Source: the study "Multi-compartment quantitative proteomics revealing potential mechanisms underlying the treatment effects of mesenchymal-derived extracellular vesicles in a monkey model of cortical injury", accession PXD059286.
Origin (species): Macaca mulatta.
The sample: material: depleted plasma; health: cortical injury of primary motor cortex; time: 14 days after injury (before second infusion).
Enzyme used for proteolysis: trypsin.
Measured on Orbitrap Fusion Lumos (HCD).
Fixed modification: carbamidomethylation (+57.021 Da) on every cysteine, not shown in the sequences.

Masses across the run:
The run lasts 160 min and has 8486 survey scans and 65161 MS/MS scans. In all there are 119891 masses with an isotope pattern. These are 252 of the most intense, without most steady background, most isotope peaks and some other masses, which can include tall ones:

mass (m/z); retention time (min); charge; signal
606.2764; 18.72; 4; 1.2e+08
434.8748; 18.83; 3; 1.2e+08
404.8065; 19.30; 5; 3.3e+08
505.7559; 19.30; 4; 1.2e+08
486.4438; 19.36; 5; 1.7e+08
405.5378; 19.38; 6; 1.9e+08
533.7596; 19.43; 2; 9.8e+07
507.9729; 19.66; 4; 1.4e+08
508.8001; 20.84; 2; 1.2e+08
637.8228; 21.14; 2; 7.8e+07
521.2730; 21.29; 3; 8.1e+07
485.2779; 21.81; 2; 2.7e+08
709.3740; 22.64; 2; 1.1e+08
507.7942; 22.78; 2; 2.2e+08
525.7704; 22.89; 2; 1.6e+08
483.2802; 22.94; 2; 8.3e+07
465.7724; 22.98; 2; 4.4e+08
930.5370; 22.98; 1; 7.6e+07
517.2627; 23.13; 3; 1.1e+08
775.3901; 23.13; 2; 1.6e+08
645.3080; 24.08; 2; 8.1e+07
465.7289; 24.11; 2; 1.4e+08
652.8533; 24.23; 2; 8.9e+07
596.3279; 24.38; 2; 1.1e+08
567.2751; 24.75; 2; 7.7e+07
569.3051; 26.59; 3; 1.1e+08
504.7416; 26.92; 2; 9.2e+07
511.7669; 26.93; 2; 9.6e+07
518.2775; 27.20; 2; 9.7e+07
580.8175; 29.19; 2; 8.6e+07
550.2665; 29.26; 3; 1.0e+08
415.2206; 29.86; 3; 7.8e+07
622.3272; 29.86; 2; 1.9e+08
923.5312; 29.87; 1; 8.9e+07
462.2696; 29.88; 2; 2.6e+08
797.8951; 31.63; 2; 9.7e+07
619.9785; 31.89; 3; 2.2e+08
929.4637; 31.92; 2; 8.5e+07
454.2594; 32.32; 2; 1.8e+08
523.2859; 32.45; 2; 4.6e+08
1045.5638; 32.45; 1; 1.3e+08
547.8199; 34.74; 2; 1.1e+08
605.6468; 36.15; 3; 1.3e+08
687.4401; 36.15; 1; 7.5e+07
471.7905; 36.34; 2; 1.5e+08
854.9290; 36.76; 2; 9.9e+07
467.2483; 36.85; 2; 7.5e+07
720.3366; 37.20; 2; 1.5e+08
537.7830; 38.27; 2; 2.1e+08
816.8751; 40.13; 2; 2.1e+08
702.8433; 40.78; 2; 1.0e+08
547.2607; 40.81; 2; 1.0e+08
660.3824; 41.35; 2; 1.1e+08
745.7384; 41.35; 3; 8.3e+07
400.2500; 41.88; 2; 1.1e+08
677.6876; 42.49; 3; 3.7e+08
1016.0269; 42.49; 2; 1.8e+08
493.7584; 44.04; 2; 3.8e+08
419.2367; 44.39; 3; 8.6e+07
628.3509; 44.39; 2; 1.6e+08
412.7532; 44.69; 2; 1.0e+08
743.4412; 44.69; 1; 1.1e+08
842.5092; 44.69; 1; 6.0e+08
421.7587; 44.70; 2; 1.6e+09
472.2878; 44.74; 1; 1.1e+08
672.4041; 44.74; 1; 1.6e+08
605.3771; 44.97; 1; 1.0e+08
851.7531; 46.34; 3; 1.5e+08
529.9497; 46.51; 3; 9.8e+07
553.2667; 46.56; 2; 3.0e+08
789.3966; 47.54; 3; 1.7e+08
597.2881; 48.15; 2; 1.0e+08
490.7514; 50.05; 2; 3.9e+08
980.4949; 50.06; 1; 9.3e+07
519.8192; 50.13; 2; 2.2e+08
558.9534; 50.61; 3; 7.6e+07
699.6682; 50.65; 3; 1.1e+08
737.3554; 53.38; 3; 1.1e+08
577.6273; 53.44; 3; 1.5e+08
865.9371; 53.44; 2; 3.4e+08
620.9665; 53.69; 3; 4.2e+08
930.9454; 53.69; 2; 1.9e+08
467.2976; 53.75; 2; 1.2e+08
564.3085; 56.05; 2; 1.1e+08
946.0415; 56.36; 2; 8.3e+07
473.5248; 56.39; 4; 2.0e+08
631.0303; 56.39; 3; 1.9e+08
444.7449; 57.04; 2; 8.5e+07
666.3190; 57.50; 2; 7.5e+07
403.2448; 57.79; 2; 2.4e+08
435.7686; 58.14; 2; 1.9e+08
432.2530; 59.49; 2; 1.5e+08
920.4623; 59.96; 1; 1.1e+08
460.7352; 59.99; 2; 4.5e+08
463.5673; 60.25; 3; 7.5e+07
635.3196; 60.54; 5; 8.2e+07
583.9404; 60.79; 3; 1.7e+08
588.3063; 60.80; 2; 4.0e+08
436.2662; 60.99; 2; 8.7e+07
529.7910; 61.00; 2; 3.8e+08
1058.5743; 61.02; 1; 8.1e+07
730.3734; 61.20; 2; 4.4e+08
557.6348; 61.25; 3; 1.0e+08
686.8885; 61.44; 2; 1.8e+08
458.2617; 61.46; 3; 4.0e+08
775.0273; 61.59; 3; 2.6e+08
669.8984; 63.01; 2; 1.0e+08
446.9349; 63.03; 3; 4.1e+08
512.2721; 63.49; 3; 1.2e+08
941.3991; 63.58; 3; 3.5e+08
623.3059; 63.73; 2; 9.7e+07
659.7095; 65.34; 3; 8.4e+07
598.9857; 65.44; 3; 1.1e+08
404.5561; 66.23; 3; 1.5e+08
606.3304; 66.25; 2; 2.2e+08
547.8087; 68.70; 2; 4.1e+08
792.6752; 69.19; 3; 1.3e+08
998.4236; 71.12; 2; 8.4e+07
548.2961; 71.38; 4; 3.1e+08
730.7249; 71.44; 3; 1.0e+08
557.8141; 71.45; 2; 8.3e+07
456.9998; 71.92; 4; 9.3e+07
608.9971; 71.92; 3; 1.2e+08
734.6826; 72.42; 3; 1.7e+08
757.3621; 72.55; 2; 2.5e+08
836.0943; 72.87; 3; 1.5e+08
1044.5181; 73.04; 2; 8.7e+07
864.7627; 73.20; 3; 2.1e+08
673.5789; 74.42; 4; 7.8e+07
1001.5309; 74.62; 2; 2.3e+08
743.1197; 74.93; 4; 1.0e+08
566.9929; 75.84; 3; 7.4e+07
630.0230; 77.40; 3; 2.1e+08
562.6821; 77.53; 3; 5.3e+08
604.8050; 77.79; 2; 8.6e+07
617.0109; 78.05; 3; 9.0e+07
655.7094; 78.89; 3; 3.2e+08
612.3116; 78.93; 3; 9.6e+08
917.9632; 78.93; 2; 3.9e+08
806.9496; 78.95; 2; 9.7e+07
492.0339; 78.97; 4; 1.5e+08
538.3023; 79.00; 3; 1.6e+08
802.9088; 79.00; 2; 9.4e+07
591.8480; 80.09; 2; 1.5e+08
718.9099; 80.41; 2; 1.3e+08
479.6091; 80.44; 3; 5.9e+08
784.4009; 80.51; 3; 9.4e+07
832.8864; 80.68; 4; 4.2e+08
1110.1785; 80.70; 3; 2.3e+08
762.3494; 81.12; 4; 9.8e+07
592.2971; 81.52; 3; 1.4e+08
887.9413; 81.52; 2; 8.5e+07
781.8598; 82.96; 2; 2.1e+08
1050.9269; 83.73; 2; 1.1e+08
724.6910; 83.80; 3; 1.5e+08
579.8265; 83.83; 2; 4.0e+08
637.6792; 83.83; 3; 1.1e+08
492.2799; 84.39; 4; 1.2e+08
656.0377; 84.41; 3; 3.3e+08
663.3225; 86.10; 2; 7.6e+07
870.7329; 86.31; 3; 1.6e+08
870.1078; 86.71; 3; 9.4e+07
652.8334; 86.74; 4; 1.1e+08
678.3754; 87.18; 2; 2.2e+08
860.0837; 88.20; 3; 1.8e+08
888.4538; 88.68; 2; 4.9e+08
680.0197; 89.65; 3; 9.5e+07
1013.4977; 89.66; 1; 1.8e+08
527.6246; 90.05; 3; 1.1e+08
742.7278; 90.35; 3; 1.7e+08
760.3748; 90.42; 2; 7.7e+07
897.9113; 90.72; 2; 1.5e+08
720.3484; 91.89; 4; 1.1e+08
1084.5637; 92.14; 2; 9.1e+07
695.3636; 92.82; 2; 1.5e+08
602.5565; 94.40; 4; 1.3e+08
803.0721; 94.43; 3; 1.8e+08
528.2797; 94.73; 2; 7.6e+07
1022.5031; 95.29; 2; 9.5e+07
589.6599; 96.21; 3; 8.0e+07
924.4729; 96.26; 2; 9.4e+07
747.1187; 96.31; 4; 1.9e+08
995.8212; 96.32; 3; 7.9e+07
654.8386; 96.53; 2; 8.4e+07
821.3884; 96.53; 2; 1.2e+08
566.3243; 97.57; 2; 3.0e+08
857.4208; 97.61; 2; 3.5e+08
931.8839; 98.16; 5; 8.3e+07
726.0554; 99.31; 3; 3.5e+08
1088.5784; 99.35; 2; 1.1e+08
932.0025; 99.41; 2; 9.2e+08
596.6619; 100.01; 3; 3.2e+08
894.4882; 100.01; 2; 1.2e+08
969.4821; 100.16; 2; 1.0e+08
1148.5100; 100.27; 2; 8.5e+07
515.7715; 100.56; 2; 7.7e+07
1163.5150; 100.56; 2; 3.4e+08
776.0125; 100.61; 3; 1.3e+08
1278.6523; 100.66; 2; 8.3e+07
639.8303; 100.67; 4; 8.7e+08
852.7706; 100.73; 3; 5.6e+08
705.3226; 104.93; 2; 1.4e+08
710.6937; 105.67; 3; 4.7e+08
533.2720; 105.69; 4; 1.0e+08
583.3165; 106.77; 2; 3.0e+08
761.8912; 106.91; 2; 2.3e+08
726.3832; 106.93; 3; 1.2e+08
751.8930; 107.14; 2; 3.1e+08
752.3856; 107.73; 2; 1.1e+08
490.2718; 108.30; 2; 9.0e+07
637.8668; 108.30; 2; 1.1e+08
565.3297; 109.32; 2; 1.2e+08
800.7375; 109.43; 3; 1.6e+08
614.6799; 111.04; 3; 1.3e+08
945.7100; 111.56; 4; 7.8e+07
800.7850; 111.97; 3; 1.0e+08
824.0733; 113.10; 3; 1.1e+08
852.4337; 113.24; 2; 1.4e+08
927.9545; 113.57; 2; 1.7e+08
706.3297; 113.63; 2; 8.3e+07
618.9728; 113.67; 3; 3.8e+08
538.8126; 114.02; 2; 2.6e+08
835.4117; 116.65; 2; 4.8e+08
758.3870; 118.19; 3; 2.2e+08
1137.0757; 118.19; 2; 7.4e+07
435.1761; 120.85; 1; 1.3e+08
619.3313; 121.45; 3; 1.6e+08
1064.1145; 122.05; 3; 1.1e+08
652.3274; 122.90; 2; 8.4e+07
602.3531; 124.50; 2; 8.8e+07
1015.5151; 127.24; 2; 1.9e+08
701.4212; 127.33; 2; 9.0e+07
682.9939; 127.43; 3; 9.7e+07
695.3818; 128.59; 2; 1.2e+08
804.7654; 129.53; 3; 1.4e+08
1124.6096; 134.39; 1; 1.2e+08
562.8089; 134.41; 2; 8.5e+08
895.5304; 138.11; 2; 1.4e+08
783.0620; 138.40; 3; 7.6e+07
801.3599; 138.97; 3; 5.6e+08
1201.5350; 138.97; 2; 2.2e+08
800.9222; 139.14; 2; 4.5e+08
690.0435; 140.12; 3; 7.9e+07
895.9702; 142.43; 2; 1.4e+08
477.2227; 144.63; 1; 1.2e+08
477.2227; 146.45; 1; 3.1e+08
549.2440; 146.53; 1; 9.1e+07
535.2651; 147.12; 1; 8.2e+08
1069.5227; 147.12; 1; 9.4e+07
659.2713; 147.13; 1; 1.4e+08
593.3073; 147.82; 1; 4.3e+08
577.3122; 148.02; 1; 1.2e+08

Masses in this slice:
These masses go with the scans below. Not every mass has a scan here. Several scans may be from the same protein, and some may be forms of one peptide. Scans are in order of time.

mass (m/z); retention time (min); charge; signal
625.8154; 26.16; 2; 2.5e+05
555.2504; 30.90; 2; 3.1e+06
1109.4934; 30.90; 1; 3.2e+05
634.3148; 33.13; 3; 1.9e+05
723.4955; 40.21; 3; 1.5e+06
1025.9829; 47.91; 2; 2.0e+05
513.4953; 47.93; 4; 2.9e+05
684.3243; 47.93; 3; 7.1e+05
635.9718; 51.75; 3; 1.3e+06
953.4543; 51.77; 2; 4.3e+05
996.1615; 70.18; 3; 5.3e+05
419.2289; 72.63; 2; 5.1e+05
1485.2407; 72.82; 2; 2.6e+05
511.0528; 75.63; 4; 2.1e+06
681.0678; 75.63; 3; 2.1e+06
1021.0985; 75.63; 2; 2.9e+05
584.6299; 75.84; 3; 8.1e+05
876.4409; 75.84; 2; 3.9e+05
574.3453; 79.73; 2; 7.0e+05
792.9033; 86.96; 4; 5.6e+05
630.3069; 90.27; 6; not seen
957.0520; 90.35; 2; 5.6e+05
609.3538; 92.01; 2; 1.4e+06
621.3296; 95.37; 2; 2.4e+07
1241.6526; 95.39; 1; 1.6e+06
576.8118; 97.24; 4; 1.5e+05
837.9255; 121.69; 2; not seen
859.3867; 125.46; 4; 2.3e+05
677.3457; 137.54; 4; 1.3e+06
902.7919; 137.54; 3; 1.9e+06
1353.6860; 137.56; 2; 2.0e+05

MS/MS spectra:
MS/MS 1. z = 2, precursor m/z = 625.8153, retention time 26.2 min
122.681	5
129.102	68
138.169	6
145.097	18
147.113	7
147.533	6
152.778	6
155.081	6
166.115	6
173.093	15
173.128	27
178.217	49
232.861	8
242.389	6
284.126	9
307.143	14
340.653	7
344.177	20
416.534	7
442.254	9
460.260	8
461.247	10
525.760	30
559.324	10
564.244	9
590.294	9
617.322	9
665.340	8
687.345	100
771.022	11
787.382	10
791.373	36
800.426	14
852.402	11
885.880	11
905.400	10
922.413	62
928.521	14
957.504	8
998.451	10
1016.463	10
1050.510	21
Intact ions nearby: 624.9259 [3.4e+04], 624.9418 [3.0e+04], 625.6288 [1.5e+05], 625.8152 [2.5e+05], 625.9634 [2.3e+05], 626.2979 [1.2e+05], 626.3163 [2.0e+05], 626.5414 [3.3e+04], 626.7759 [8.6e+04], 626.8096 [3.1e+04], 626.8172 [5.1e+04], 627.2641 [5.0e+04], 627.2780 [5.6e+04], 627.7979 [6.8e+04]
Marked peaks:
147.113  y1 +K
307.143  y2 +C
564.244  y4 +QE
791.373  y6 +VQ
922.413  y7 +M
1050.510  y8 +K
525.760  y8^2
460.260  b4
559.324  b5 +V
129.102  y1-H2O
442.254  b4-H2O
173.128  a2
Putative peptide: SLKMVQQECK - 0.99
Probable second peptide in the scan: ATEDEGSEQKIPEATNR [z=3] - b2 173.093, y4 461.247, y5 590.294, y6 687.345, y7 800.426, y8 928.521

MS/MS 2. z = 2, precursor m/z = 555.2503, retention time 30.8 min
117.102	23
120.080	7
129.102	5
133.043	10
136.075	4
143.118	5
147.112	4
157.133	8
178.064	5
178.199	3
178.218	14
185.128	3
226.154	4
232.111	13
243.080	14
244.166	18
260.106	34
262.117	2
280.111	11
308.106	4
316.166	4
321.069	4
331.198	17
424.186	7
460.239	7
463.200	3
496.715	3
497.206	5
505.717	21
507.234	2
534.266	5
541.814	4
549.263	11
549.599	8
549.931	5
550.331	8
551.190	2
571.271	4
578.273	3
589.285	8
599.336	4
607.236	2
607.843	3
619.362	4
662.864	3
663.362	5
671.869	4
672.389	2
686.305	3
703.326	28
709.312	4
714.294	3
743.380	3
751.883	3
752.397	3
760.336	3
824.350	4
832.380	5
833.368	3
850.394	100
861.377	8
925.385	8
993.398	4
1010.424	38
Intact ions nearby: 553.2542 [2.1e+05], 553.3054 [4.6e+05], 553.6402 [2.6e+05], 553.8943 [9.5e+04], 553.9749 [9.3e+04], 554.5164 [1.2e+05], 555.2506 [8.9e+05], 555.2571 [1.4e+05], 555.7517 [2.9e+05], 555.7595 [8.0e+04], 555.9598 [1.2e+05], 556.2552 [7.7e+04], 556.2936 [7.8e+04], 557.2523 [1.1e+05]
Marked peaks:
147.112  y1 +K
244.166  y2 +P
331.198  y3 +S
460.239  y4 +E
589.285  y5 +E
703.326  y6 +N
850.394  y7 +F
1010.424  y8 +C
505.717  y8^2
260.106  b2 +VC
129.102  y1-H2O
226.154  y2-H2O
571.271  y5-H2O
686.305  y6-NH3
832.380  y7-H2O
833.368  y7-NH3
993.398  y8-NH3
496.715  y8-H2O^2
497.206  y8-NH3^2
232.111  a2
262.117  int. FN
280.111  int. CF-CO
308.106  int. CF
551.190  int. CFNE
120.080  imm. F
133.043  imm. C(cam)
Putative peptide: VCFNEESPK - 0.99

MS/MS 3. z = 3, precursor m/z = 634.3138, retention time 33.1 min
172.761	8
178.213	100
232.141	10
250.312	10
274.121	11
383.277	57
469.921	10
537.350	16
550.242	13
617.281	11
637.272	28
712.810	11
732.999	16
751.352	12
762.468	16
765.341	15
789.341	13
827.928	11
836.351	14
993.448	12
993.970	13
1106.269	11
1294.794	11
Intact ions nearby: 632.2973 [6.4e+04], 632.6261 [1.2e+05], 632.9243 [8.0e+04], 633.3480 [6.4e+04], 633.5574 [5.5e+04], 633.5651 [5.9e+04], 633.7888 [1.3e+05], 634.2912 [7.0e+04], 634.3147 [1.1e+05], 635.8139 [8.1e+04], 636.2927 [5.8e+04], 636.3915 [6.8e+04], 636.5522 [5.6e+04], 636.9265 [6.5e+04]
Marked peaks:
232.141  y2 +GR
550.242  y5 +SAC
637.272  y6 +S
765.341  y7 +Q
383.277  b3 +RLL
537.350  b5 +PG
762.468  b7 +PQ
Putative peptide: RLLPGPQESSAQSSACGR - 0.90

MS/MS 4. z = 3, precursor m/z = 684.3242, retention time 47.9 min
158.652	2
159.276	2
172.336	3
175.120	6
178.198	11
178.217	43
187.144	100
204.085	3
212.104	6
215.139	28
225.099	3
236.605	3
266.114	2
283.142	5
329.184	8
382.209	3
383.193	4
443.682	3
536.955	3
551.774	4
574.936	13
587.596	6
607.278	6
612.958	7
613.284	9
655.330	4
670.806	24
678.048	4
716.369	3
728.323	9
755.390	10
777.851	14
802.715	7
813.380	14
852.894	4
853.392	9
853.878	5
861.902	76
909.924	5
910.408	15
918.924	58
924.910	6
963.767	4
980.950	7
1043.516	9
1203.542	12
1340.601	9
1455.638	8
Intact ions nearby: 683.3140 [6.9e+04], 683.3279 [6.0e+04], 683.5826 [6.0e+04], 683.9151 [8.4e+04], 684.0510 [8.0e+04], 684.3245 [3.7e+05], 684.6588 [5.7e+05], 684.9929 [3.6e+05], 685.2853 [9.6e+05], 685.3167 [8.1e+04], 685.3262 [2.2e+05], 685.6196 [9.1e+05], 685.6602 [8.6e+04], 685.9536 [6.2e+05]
Marked peaks:
175.120  y1 +R
755.390  y6
1043.516  y8 +CK
1203.542  y9 +C
1340.601  y10 +H
670.806  y10^2
1455.638  y11 +D
728.323  y11^2
777.851  y12^2 +V
813.380  y13^2 +A
861.902  y14^2 +P
574.936  y14^3
918.924  y15^2 +N
215.139  b2 +TI
329.184  b3 +N
852.894  y14-H2O^2
853.392  y14-NH3^2
909.924  y15-H2O^2
910.408  y15-NH3^2
187.144  a2
212.104  int. NP
283.142  int. NPA
382.209  int. NPAV
383.193  int. PAVD
Putative peptide: TINPAVDHCCKTNFAFR - 0.99

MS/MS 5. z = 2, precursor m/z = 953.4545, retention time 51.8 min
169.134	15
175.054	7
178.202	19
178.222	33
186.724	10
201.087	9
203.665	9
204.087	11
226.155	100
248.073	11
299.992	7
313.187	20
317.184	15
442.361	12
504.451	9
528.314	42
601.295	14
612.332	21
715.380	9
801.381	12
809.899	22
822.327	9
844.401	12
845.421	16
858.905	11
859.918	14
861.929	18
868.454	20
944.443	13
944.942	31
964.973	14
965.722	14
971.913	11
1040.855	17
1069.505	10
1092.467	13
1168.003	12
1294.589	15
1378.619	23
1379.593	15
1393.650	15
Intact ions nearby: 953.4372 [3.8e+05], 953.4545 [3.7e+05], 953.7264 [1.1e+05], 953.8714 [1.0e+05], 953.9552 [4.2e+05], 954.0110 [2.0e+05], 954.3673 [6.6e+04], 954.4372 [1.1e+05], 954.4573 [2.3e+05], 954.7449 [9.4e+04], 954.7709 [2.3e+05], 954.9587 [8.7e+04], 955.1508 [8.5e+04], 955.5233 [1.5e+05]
Marked peaks:
528.314  y5
1294.589  y11
1393.650  y12 +V
809.899  y14^2 +PK
201.087  b2 +AE
612.332  b6
1378.619  b12
858.905  b15^2 +PKI
801.381  y14-NH3^2
844.401  y15-H2O^2
944.443  parent-H2O^2
944.942  parent-NH3^2
313.187  int. SPK
Putative peptide: AESPKVCFNEESPKIGN - 0.90

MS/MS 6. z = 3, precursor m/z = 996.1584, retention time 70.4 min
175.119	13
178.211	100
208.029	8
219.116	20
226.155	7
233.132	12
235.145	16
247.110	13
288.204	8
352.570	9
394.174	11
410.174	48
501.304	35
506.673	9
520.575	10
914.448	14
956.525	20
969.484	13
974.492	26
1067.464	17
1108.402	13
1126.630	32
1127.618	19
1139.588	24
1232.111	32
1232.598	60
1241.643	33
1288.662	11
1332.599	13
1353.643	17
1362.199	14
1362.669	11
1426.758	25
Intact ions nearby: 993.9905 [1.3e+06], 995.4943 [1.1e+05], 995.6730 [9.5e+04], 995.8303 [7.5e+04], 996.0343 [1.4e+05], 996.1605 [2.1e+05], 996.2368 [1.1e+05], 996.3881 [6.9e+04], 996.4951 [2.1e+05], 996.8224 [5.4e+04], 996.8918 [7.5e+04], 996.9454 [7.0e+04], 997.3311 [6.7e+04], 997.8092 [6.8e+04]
Marked peaks:
175.119  y1 +R
288.204  y2 +I
956.525  y7
1126.630  y9 +GL
1241.643  y10 +D
1426.758  y12 +GK
247.110  b2 +M[+15.9949]V
1332.599  b10
219.116  a2
Putative peptide: M[+15.9949]VQQECKHFQN[+0.9840]LGKDGLTYQYLIR - 0.35 / M[+15.9949]VQQECKHFQNLGKDGLTYQYLIR as its M+1 isotope - 0.20 / M[+15.9949]VQQ[+0.9840]ECKHFQNLGKDGLTYQYLIR - 0.10 / M[+15.9949]VQQECKHFQ[+0.9840]NLGKDGLTYQYLIR - 0.10
The extra dalton could be deamidation or an isotope peak.

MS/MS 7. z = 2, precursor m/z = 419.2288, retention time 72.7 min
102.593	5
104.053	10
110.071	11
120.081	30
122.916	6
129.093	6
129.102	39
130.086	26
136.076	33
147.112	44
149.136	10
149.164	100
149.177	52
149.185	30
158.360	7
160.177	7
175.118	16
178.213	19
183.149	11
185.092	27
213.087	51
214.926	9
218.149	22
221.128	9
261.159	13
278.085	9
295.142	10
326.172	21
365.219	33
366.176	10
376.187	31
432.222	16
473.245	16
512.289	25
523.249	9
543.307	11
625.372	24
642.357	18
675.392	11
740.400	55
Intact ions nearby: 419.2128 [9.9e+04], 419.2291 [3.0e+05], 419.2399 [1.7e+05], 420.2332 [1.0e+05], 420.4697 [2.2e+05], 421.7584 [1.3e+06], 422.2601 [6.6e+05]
Marked peaks:
147.112  y1 +K
218.149  y2 +A
365.219  y3 +F
512.289  y4 +F
625.372  y5 +I
740.400  y6 +D
213.087  b2 +PD
326.172  b3 +I
473.245  b4 +F
129.102  y1-H2O
130.086  y1-NH3
185.092  a2
261.159  int. IF
295.142  int. FF
376.187  int. DIF
120.081  imm. F
Putative peptide: PDIFFAK - 0.99

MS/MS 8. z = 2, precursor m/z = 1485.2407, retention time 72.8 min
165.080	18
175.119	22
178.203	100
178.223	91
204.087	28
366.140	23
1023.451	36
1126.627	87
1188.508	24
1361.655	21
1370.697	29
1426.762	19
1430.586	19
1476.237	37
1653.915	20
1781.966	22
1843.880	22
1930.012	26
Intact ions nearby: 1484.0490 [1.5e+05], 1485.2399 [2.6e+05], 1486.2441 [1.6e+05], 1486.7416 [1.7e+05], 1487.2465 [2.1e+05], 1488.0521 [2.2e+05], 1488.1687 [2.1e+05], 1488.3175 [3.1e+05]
Marked peaks:
175.119  y1 +R
1126.627  y9
1426.762  y12 +GKD
1653.915  y14 +NL
1781.966  y15 +Q
1188.508  b9
1843.880  b15
1361.655  y22-NH3^2
1023.451  b8-H2O
1476.237  parent-H2O^2
Putative peptide: MVQQECKHFQNLGKDGLTYQYLIR - 0.60

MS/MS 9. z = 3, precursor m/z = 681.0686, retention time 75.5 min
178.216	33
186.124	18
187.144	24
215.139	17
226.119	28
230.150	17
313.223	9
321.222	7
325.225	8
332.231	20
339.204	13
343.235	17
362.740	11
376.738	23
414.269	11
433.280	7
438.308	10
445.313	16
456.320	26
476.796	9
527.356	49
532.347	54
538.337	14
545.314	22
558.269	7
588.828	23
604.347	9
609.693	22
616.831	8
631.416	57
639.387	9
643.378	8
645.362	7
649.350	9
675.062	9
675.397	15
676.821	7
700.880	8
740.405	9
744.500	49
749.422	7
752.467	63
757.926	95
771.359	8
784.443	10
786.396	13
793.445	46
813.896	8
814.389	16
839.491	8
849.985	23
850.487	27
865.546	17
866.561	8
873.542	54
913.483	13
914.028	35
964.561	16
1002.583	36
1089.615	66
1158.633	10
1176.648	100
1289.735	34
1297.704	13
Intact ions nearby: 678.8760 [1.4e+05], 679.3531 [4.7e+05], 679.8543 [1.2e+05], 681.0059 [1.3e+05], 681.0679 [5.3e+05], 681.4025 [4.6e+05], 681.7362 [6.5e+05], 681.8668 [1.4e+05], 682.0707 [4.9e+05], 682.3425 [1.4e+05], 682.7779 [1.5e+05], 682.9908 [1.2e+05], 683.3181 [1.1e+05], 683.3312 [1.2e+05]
Marked peaks:
332.231  y3 +GKK
445.313  y4 +L
532.347  y5 +S
631.416  y6 +V
744.500  y7 +L
873.542  y8 +E
1002.583  y9 +E
1089.615  y10 +S
545.314  y10^2
1176.648  y11 +S
588.828  y11^2
1289.735  y12 +L
757.926  y14^2 +PQ
793.445  y15^2 +A
849.985  y16^2 +I
914.028  y17^2 +K
609.693  y17^3
964.561  y18^2 +T
643.378  y18^3
215.139  b2 +LT
343.235  b3 +K
456.320  b4 +I
527.356  b5 +A
752.467  b7 +PQ
376.738  b7^2
865.546  b8 +L
433.280  b8^2
476.796  b9^2 +S
1297.704  b12 +SEE
649.350  b12^2
1158.633  y11-H2O
700.880  y13-NH3^2
784.443  y15-H2O^2
325.225  b3-H2O
438.308  b4-H2O
187.144  a2
675.062  parent-H2O^3
675.397  parent-NH3^3
186.124  int. GK
226.119  int. PQ
230.150  int. TK
313.223  int. KIA
339.204  int. PQL
414.269  int. TKIA
850.487  y16^2+i
Putative peptide: LTKIAPQLSSEELVSLGKK - 0.99

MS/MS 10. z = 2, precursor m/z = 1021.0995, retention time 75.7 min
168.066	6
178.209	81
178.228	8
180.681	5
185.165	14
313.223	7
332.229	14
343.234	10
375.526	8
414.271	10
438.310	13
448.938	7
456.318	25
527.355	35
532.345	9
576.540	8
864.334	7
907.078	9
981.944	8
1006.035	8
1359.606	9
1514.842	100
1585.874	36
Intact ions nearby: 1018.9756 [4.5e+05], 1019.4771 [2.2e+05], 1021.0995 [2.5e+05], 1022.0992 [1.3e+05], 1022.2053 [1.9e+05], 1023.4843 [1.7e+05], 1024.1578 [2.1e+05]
Same neutral mass as scan 9, at another charge and at about the same time. Shared peaks include scan 9's b3, b4, b5, y3 and y5.
Marked peaks:
332.229  y3 +GKK
532.345  y5 +SL
1514.842  y14
1585.874  y15 +A
343.234  b3 +LTK
456.318  b4 +I
527.355  b5 +A
438.310  b4-H2O
313.223  int. KIA
414.271  int. TKIA
Putative peptide: LTKIAPQLSSEELVSLGKK - 0.90

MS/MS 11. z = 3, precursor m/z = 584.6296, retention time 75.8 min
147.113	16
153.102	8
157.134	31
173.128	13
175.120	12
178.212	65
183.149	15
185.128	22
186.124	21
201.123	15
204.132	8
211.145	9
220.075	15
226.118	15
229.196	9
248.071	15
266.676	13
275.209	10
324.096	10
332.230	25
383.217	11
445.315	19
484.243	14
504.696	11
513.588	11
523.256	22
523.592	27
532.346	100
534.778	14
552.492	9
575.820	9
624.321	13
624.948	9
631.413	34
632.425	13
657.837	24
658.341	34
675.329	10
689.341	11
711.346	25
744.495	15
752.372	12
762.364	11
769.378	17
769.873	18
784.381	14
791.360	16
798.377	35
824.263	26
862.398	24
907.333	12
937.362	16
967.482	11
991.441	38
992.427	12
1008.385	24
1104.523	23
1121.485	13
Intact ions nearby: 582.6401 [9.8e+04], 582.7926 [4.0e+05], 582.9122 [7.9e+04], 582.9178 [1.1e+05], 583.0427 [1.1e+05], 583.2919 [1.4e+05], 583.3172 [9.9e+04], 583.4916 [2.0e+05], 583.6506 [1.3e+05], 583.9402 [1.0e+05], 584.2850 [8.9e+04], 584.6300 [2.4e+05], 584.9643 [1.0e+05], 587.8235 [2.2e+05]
Compared with scan 9, this peptide measures about 289.32 Da lighter. Shared peaks include scan 9's y3, y4, y5, y6 and y7. Moved by the same mass: that scan's b12 to 1008.385 (b9 here).
Marked peaks:
147.113  y1 +K
275.209  y2 +K
332.230  y3 +G
445.315  y4 +L
532.346  y5 +S
266.676  y5^2
631.413  y6 +V
744.495  y7 +L
784.381  y14^2
523.256  y14^3
185.128  b2 +IA
1008.385  b9
157.134  a2
523.592  y14^3+i
Putative peptide: IAPQLSSEELVSLGKK + an iron(III) ion in place of three protons (+52.911 Da) (site open) - 0.90

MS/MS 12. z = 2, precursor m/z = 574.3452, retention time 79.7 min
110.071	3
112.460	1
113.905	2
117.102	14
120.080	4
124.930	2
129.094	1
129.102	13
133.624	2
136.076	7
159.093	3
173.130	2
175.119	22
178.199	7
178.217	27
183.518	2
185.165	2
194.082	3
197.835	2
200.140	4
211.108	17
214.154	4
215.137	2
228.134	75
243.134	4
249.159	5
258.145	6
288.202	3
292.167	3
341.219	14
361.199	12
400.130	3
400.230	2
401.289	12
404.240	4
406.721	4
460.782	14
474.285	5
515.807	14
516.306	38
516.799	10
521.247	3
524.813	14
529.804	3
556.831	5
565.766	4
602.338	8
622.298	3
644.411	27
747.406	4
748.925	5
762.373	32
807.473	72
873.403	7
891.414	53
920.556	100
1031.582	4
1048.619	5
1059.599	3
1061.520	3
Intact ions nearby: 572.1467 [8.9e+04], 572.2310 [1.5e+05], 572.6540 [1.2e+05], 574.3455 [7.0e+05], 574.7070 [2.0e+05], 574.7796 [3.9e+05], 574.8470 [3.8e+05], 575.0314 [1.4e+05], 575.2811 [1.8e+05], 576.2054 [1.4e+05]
Marked peaks:
175.119  y1 +R
288.202  y2 +L
401.289  y3 +L
644.411  y5 +KD
807.473  y6 +Y
404.240  y6^2
920.556  y7 +I
460.782  y7^2
1048.619  y8 +Q
524.813  y8^2
228.134  b2 +VQ
341.219  b3 +I
747.406  b6 +YKD
1031.582  y8-NH3
515.807  y8-H2O^2
211.108  b2-NH3
200.140  a2
292.167  int. YK
136.076  imm. Y
Putative peptide: VQIYKDLLR - 0.99

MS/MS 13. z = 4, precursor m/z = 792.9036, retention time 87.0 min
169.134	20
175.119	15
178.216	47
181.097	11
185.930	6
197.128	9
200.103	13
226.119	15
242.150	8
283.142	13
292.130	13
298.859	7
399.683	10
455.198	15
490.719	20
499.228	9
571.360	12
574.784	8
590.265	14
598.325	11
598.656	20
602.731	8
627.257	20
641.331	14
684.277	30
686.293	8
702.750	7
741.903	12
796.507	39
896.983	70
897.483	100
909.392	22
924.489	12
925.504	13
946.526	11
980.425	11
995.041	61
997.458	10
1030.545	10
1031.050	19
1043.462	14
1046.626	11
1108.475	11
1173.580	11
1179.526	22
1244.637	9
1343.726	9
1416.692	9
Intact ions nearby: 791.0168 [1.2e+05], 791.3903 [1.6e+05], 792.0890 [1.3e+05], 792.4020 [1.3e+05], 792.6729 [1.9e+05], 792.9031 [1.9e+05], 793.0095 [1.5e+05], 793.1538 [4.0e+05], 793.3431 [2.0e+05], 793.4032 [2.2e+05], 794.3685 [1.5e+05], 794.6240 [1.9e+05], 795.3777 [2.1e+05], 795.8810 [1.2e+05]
Marked peaks:
175.119  y1 +R
571.360  y5
796.507  y7 +PK
896.983  y15^2
598.325  y15^3
946.526  y16^2 +V
995.041  y17^2 +P
1030.545  y18^2 +A
627.257  b5
684.277  b6 +G
909.392  b8 +PQ
455.198  b8^2
980.425  b9 +A
490.719  b9^2
1108.475  b10 +Q
1179.526  b11 +A
590.265  b11^2
997.458  b18^2
169.134  int. PV-CO
197.128  int. PV
200.103  int. QA
226.119  int. PQ
283.142  int. GPQ
598.656  y15^3+i
897.483  y15^2+i
1031.050  y18^2+i
Putative peptide: HDTCLGPQAQAPVPVDFCQHLPKPVTVR as its M+1 isotope - 0.90

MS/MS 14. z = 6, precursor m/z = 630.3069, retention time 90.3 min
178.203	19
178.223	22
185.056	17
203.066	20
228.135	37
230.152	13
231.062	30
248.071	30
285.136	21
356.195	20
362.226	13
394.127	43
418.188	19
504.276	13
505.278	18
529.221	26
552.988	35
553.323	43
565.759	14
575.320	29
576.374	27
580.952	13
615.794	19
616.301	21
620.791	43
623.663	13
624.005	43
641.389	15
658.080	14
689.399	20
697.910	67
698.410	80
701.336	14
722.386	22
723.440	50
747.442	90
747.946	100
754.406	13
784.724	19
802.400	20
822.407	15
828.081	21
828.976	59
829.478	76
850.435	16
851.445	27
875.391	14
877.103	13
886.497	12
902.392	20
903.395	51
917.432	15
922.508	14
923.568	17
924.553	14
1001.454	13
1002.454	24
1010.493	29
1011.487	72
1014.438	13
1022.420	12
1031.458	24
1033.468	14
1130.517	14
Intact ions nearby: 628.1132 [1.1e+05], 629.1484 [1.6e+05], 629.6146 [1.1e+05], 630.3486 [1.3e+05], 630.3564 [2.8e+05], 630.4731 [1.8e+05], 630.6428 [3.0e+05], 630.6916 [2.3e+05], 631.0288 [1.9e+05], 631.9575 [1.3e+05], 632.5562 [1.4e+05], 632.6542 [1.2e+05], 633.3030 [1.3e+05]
Marked peaks: none
Putative peptide: unassigned

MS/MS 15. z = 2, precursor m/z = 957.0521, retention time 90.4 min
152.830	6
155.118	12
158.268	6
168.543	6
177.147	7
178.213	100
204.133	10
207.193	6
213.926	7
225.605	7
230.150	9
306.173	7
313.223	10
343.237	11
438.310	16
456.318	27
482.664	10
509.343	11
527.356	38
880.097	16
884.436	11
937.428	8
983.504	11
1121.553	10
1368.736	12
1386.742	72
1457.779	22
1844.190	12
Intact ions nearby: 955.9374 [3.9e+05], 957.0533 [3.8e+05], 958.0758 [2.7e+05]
Against scan 9, this peptide measures about 128.09 Da lighter. Shared peaks include that scan's b3, b4 and b5. Shifted by that mass: that scan's y3 to 204.133 (y2 here).
Marked peaks:
204.133  y2 +GK
1386.742  y13
1457.779  y14 +A
343.237  b3 +LTK
456.318  b4 +I
527.356  b5 +A
1368.736  y13-H2O
438.310  b4-H2O
509.343  b5-H2O
230.150  int. TK
313.223  int. KIA
Putative peptide: LTKIAPQLSSEELVSLGK - 0.60

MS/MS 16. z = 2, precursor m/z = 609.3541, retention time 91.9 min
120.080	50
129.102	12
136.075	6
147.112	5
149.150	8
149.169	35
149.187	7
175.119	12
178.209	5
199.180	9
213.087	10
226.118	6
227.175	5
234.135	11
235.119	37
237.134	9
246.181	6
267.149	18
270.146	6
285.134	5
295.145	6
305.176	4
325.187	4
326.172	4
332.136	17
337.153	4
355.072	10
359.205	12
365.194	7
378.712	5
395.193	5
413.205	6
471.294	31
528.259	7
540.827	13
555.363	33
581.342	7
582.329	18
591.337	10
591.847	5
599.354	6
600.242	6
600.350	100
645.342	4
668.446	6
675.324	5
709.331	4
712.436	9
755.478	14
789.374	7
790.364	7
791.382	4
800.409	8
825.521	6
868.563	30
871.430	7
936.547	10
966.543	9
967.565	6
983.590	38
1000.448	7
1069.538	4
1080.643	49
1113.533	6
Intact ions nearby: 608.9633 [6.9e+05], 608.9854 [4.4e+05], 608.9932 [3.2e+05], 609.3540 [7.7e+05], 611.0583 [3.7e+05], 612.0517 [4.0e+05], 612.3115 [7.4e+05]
Marked peaks:
175.119  y1 +R
555.363  y5
668.446  y6 +I
755.478  y7 +S
868.563  y8 +L
983.590  y9 +D
1080.643  y10 +P
540.827  y10^2
235.119  b2 +HP
332.136  b3-H2O
645.342  b6-H2O
600.350  parent-H2O^2
199.180  int. LL-CO
213.087  int. PD
227.175  int. LL
326.172  int. PDL
413.205  int. PDLS
Putative peptide: HPDLSIPGLLR - 0.99

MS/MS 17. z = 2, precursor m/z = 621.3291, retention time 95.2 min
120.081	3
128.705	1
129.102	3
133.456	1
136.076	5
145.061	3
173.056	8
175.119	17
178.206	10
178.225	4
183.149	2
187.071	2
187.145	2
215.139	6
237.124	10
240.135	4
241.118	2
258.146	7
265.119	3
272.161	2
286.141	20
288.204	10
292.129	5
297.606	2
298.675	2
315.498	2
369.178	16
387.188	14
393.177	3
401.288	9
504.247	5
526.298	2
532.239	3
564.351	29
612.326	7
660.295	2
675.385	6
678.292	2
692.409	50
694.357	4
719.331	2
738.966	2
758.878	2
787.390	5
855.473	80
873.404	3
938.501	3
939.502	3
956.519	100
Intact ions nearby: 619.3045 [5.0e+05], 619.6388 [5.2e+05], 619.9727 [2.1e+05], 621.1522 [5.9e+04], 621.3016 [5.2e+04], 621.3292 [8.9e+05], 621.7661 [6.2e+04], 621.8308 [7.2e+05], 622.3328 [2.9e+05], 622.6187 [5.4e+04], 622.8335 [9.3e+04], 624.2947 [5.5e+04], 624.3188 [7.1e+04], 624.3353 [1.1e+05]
Marked peaks:
175.119  y1 +R
288.204  y2 +I
401.288  y3 +L
564.351  y4 +Y
692.409  y5 +Q
855.473  y6 +Y
956.519  y7 +T
173.056  b2 +DG
286.141  b3 +L
387.188  b4 +T
675.385  y5-NH3
939.502  y7-NH3
526.298  y8-H2O^2
369.178  b4-H2O
532.239  b5-H2O
660.295  b6-H2O
145.061  a2
258.146  a3
612.326  parent-H2O^2
187.145  int. LT-CO
215.139  int. LT
237.124  int. TY-CO
265.119  int. TY
272.161  int. GLT
292.129  int. YQ
393.177  int. TYQ
136.076  imm. Y
Putative peptide: DGLTYQYLIR - 0.99

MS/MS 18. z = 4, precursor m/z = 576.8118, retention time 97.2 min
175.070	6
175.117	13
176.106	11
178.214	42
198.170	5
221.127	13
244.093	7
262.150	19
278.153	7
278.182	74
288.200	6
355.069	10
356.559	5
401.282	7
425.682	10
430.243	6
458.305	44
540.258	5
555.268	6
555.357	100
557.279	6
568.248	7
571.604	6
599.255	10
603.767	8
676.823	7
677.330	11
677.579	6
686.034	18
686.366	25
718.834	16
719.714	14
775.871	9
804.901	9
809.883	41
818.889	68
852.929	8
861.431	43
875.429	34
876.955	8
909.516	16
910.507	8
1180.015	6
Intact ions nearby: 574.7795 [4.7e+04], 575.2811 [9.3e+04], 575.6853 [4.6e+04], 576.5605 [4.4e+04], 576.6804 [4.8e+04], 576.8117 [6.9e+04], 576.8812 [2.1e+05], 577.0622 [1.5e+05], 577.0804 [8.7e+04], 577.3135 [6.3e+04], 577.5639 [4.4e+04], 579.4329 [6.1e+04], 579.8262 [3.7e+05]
Marked peaks:
175.117  y1 +R
288.200  y2 +L
401.282  y3 +L
458.305  y4 +G
555.357  y5 +P
278.182  y5^2
686.034  y17^3
719.714  y18^3 +T
718.834  b11^2
818.889  b13^2 +LS
875.429  b14^2 +I
809.883  b13-H2O^2
221.127  a2
686.366  y17^3+i
Putative peptide: FTFEYSRRHPDLSIPGLLR - 0.99

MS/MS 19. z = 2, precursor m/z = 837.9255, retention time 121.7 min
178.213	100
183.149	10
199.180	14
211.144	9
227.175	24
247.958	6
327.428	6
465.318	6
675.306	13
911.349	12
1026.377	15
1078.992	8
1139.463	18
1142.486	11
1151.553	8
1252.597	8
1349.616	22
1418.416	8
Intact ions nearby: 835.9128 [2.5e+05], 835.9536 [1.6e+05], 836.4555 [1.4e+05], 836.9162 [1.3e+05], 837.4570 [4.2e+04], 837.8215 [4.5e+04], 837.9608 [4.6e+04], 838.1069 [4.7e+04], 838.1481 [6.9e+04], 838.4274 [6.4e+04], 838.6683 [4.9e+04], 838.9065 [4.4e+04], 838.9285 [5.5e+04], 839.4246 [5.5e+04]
Marked peaks:
911.349  y8
1026.377  y9 +D
1139.463  y10 +L
1349.616  y12 +PL
675.306  y12^2
227.175  b2 +LL
199.180  a2
Putative peptide: LLVPLLDGTECGMEK - 0.90

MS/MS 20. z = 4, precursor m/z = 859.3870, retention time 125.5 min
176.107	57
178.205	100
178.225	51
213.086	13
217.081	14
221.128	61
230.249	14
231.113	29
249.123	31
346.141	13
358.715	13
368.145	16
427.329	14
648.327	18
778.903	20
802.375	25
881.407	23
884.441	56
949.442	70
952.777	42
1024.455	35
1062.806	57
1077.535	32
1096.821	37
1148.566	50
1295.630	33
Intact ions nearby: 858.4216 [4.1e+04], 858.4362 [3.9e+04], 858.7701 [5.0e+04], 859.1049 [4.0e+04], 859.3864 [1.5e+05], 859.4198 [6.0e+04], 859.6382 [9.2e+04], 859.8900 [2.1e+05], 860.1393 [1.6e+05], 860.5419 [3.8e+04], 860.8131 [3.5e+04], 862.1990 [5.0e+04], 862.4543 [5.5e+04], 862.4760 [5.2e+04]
Marked peaks:
802.375  y6
949.442  y7 +F
1077.535  y8 +K
1148.566  y9 +A
1295.630  y10 +F
648.327  y10^2
884.441  y14^2
881.407  y21^3
1024.455  y25^3
1062.806  y26^3 +D
249.123  b2 +FT
231.113  b2-H2O
346.141  b3-H2O
221.128  a2
213.086  int. DP
217.081  int. TD
Putative peptide: FTDSENVCQERDADPDIFFAKFTFEYSR - 0.90

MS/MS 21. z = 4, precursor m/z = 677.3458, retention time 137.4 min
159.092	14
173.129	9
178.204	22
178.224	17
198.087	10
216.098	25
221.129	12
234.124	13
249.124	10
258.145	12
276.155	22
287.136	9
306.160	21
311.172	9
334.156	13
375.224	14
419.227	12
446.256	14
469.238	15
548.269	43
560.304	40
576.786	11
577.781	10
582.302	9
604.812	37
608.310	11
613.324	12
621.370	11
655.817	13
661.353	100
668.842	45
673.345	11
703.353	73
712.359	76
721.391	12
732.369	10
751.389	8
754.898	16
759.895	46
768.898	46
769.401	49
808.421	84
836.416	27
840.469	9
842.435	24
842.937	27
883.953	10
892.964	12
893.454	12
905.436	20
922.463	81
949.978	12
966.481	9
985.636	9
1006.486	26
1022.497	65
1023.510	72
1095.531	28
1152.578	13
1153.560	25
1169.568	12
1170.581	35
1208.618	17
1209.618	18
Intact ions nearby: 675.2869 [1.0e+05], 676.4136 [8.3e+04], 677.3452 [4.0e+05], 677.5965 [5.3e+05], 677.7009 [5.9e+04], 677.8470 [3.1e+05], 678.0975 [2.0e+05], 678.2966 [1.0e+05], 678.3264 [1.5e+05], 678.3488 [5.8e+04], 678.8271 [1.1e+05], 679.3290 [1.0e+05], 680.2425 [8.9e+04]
Marked peaks:
276.155  y2 +EK
375.224  y3 +V
446.256  y4 +A
560.304  y5 +N
661.353  y6 +T
808.421  y7 +F
922.463  y8 +N
1023.510  y9 +T
1170.581  y10 +F
621.370  b5
419.227  b7^2 +TD
966.481  b8 +E
1095.531  b9 +E
548.269  b9^2
1208.618  b10 +L
604.812  b10^2
668.842  b11^2 +Q
712.359  b12^2 +S
768.898  b13^2 +L
842.435  b14^2 +F
892.964  b15^2 +T
949.978  b16^2 +N
258.145  y2-H2O
905.436  y8-NH3
1006.486  y9-NH3
1152.578  y10-H2O
1153.560  y10-NH3
576.786  y10-H2O^2
703.353  b12-H2O^2
759.895  b13-H2O^2
883.953  b15-H2O^2
198.087  int. QS-H2O
216.098  int. QS
221.129  int. FT-CO
249.124  int. FT
287.136  int. TNA
769.401  b13^2+i
842.937  b14^2+i
1209.618  b10+i
Putative peptide: LKHELTDEELQSLFTNFTNAVEK - 0.99
Probable second peptide in the scan: WFWDLATGTMK [z=2] - b2 334.156, y6 608.310, y7 721.391, y8 836.416, y9 1022.497, y10 1169.568

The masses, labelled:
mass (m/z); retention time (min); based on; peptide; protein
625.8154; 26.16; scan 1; SLKMVQQECK; Alpha-albumin (G7MT38)
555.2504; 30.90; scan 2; VCFNEESPK; Alpha-albumin (G7MT38)
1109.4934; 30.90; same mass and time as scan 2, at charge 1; VCFNEESPK; Alpha-albumin (G7MT38)
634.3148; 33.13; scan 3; RLLPGPQESSAQSSACGR; ADAMTS13
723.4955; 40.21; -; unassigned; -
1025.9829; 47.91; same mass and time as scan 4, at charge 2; TINPAVDHCCKTNFAFR; Alpha-albumin (G7MT38)
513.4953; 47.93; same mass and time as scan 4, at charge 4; TINPAVDHCCKTNFAFR; Alpha-albumin (G7MT38)
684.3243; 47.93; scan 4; TINPAVDHCCKTNFAFR; Alpha-albumin (G7MT38)
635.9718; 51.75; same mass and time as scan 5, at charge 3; AESPKVCFNEESPKIGN; Alpha-albumin (G7MT38)
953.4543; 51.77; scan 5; AESPKVCFNEESPKIGN; Alpha-albumin (G7MT38)
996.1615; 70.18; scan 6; M[+15.9949]VQQECKHFQN[+0.9840]LGKDGLTYQYLIR (only a guess); Alpha-albumin (G7MT38), if the peptide is right
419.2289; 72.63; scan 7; PDIFFAK; Alpha-albumin (G7MT38)
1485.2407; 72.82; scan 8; MVQQECKHFQNLGKDGLTYQYLIR (uncertain); Alpha-albumin (G7MT38), if the peptide is right
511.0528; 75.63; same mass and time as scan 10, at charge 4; LTKIAPQLSSEELVSLGKK; Alpha-albumin (G7MT38)
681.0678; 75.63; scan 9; LTKIAPQLSSEELVSLGKK; Alpha-albumin (G7MT38)
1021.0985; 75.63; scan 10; LTKIAPQLSSEELVSLGKK; Alpha-albumin (G7MT38)
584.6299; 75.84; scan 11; IAPQLSSEELVSLGKK with an iron(III) ion in place of three protons (+52.911 Da); the site is not settled; Alpha-albumin (G7MT38)
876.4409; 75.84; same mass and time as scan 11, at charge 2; IAPQLSSEELVSLGKK + an iron(III) ion in place of three protons (+52.911 Da) (site open); Alpha-albumin (G7MT38)
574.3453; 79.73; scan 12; VQIYKDLLR; Alpha-albumin (G7MT38)
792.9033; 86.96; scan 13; HDTCLGPQAQAPVPVDFCQHLPKPVTVR as its M+1 isotope; ADAMTS13
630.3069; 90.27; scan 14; unassigned; -
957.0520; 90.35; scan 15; LTKIAPQLSSEELVSLGK (uncertain); Alpha-albumin (G7MT38), if the peptide is right
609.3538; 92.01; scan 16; HPDLSIPGLLR; Alpha-albumin (G7MT38)
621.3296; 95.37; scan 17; DGLTYQYLIR; Alpha-albumin (G7MT38)
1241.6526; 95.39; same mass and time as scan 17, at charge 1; DGLTYQYLIR; Alpha-albumin (G7MT38)
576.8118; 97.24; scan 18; FTFEYSRRHPDLSIPGLLR; Alpha-albumin (G7MT38)
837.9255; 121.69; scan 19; LLVPLLDGTECGMEK; ADAMTS13
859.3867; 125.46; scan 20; FTDSENVCQERDADPDIFFAKFTFEYSR; Alpha-albumin (G7MT38)
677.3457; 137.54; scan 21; LKHELTDEELQSLFTNFTNAVEK; Alpha-albumin (G7MT38)
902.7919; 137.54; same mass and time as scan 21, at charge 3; LKHELTDEELQSLFTNFTNAVEK; Alpha-albumin (G7MT38)
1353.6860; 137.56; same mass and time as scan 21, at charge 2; LKHELTDEELQSLFTNFTNAVEK; Alpha-albumin (G7MT38)

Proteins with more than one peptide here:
- Scans 1, 2, 4, 5, 7, 9, 10, 11, 12, 16, 17, 18, 20 and 21: 13 peptides of Alpha-albumin (EGK_15801, G7MT38). These scans cover residues 330-369, 371-379, 405-414, 422-450, 487-503, 554-576 and 580-596 of its 596 residues. Scans 6, 8 and 15 may belong here too.
- Scans 3, 13 and 19: 3 peptides of ADAM metallopeptidase with thrombospondin type 1 motif 13 (ADAMTS13, F6R6A8). These scans cover residues 354-368, 1100-1127 and 1181-1198 of its 1431 residues.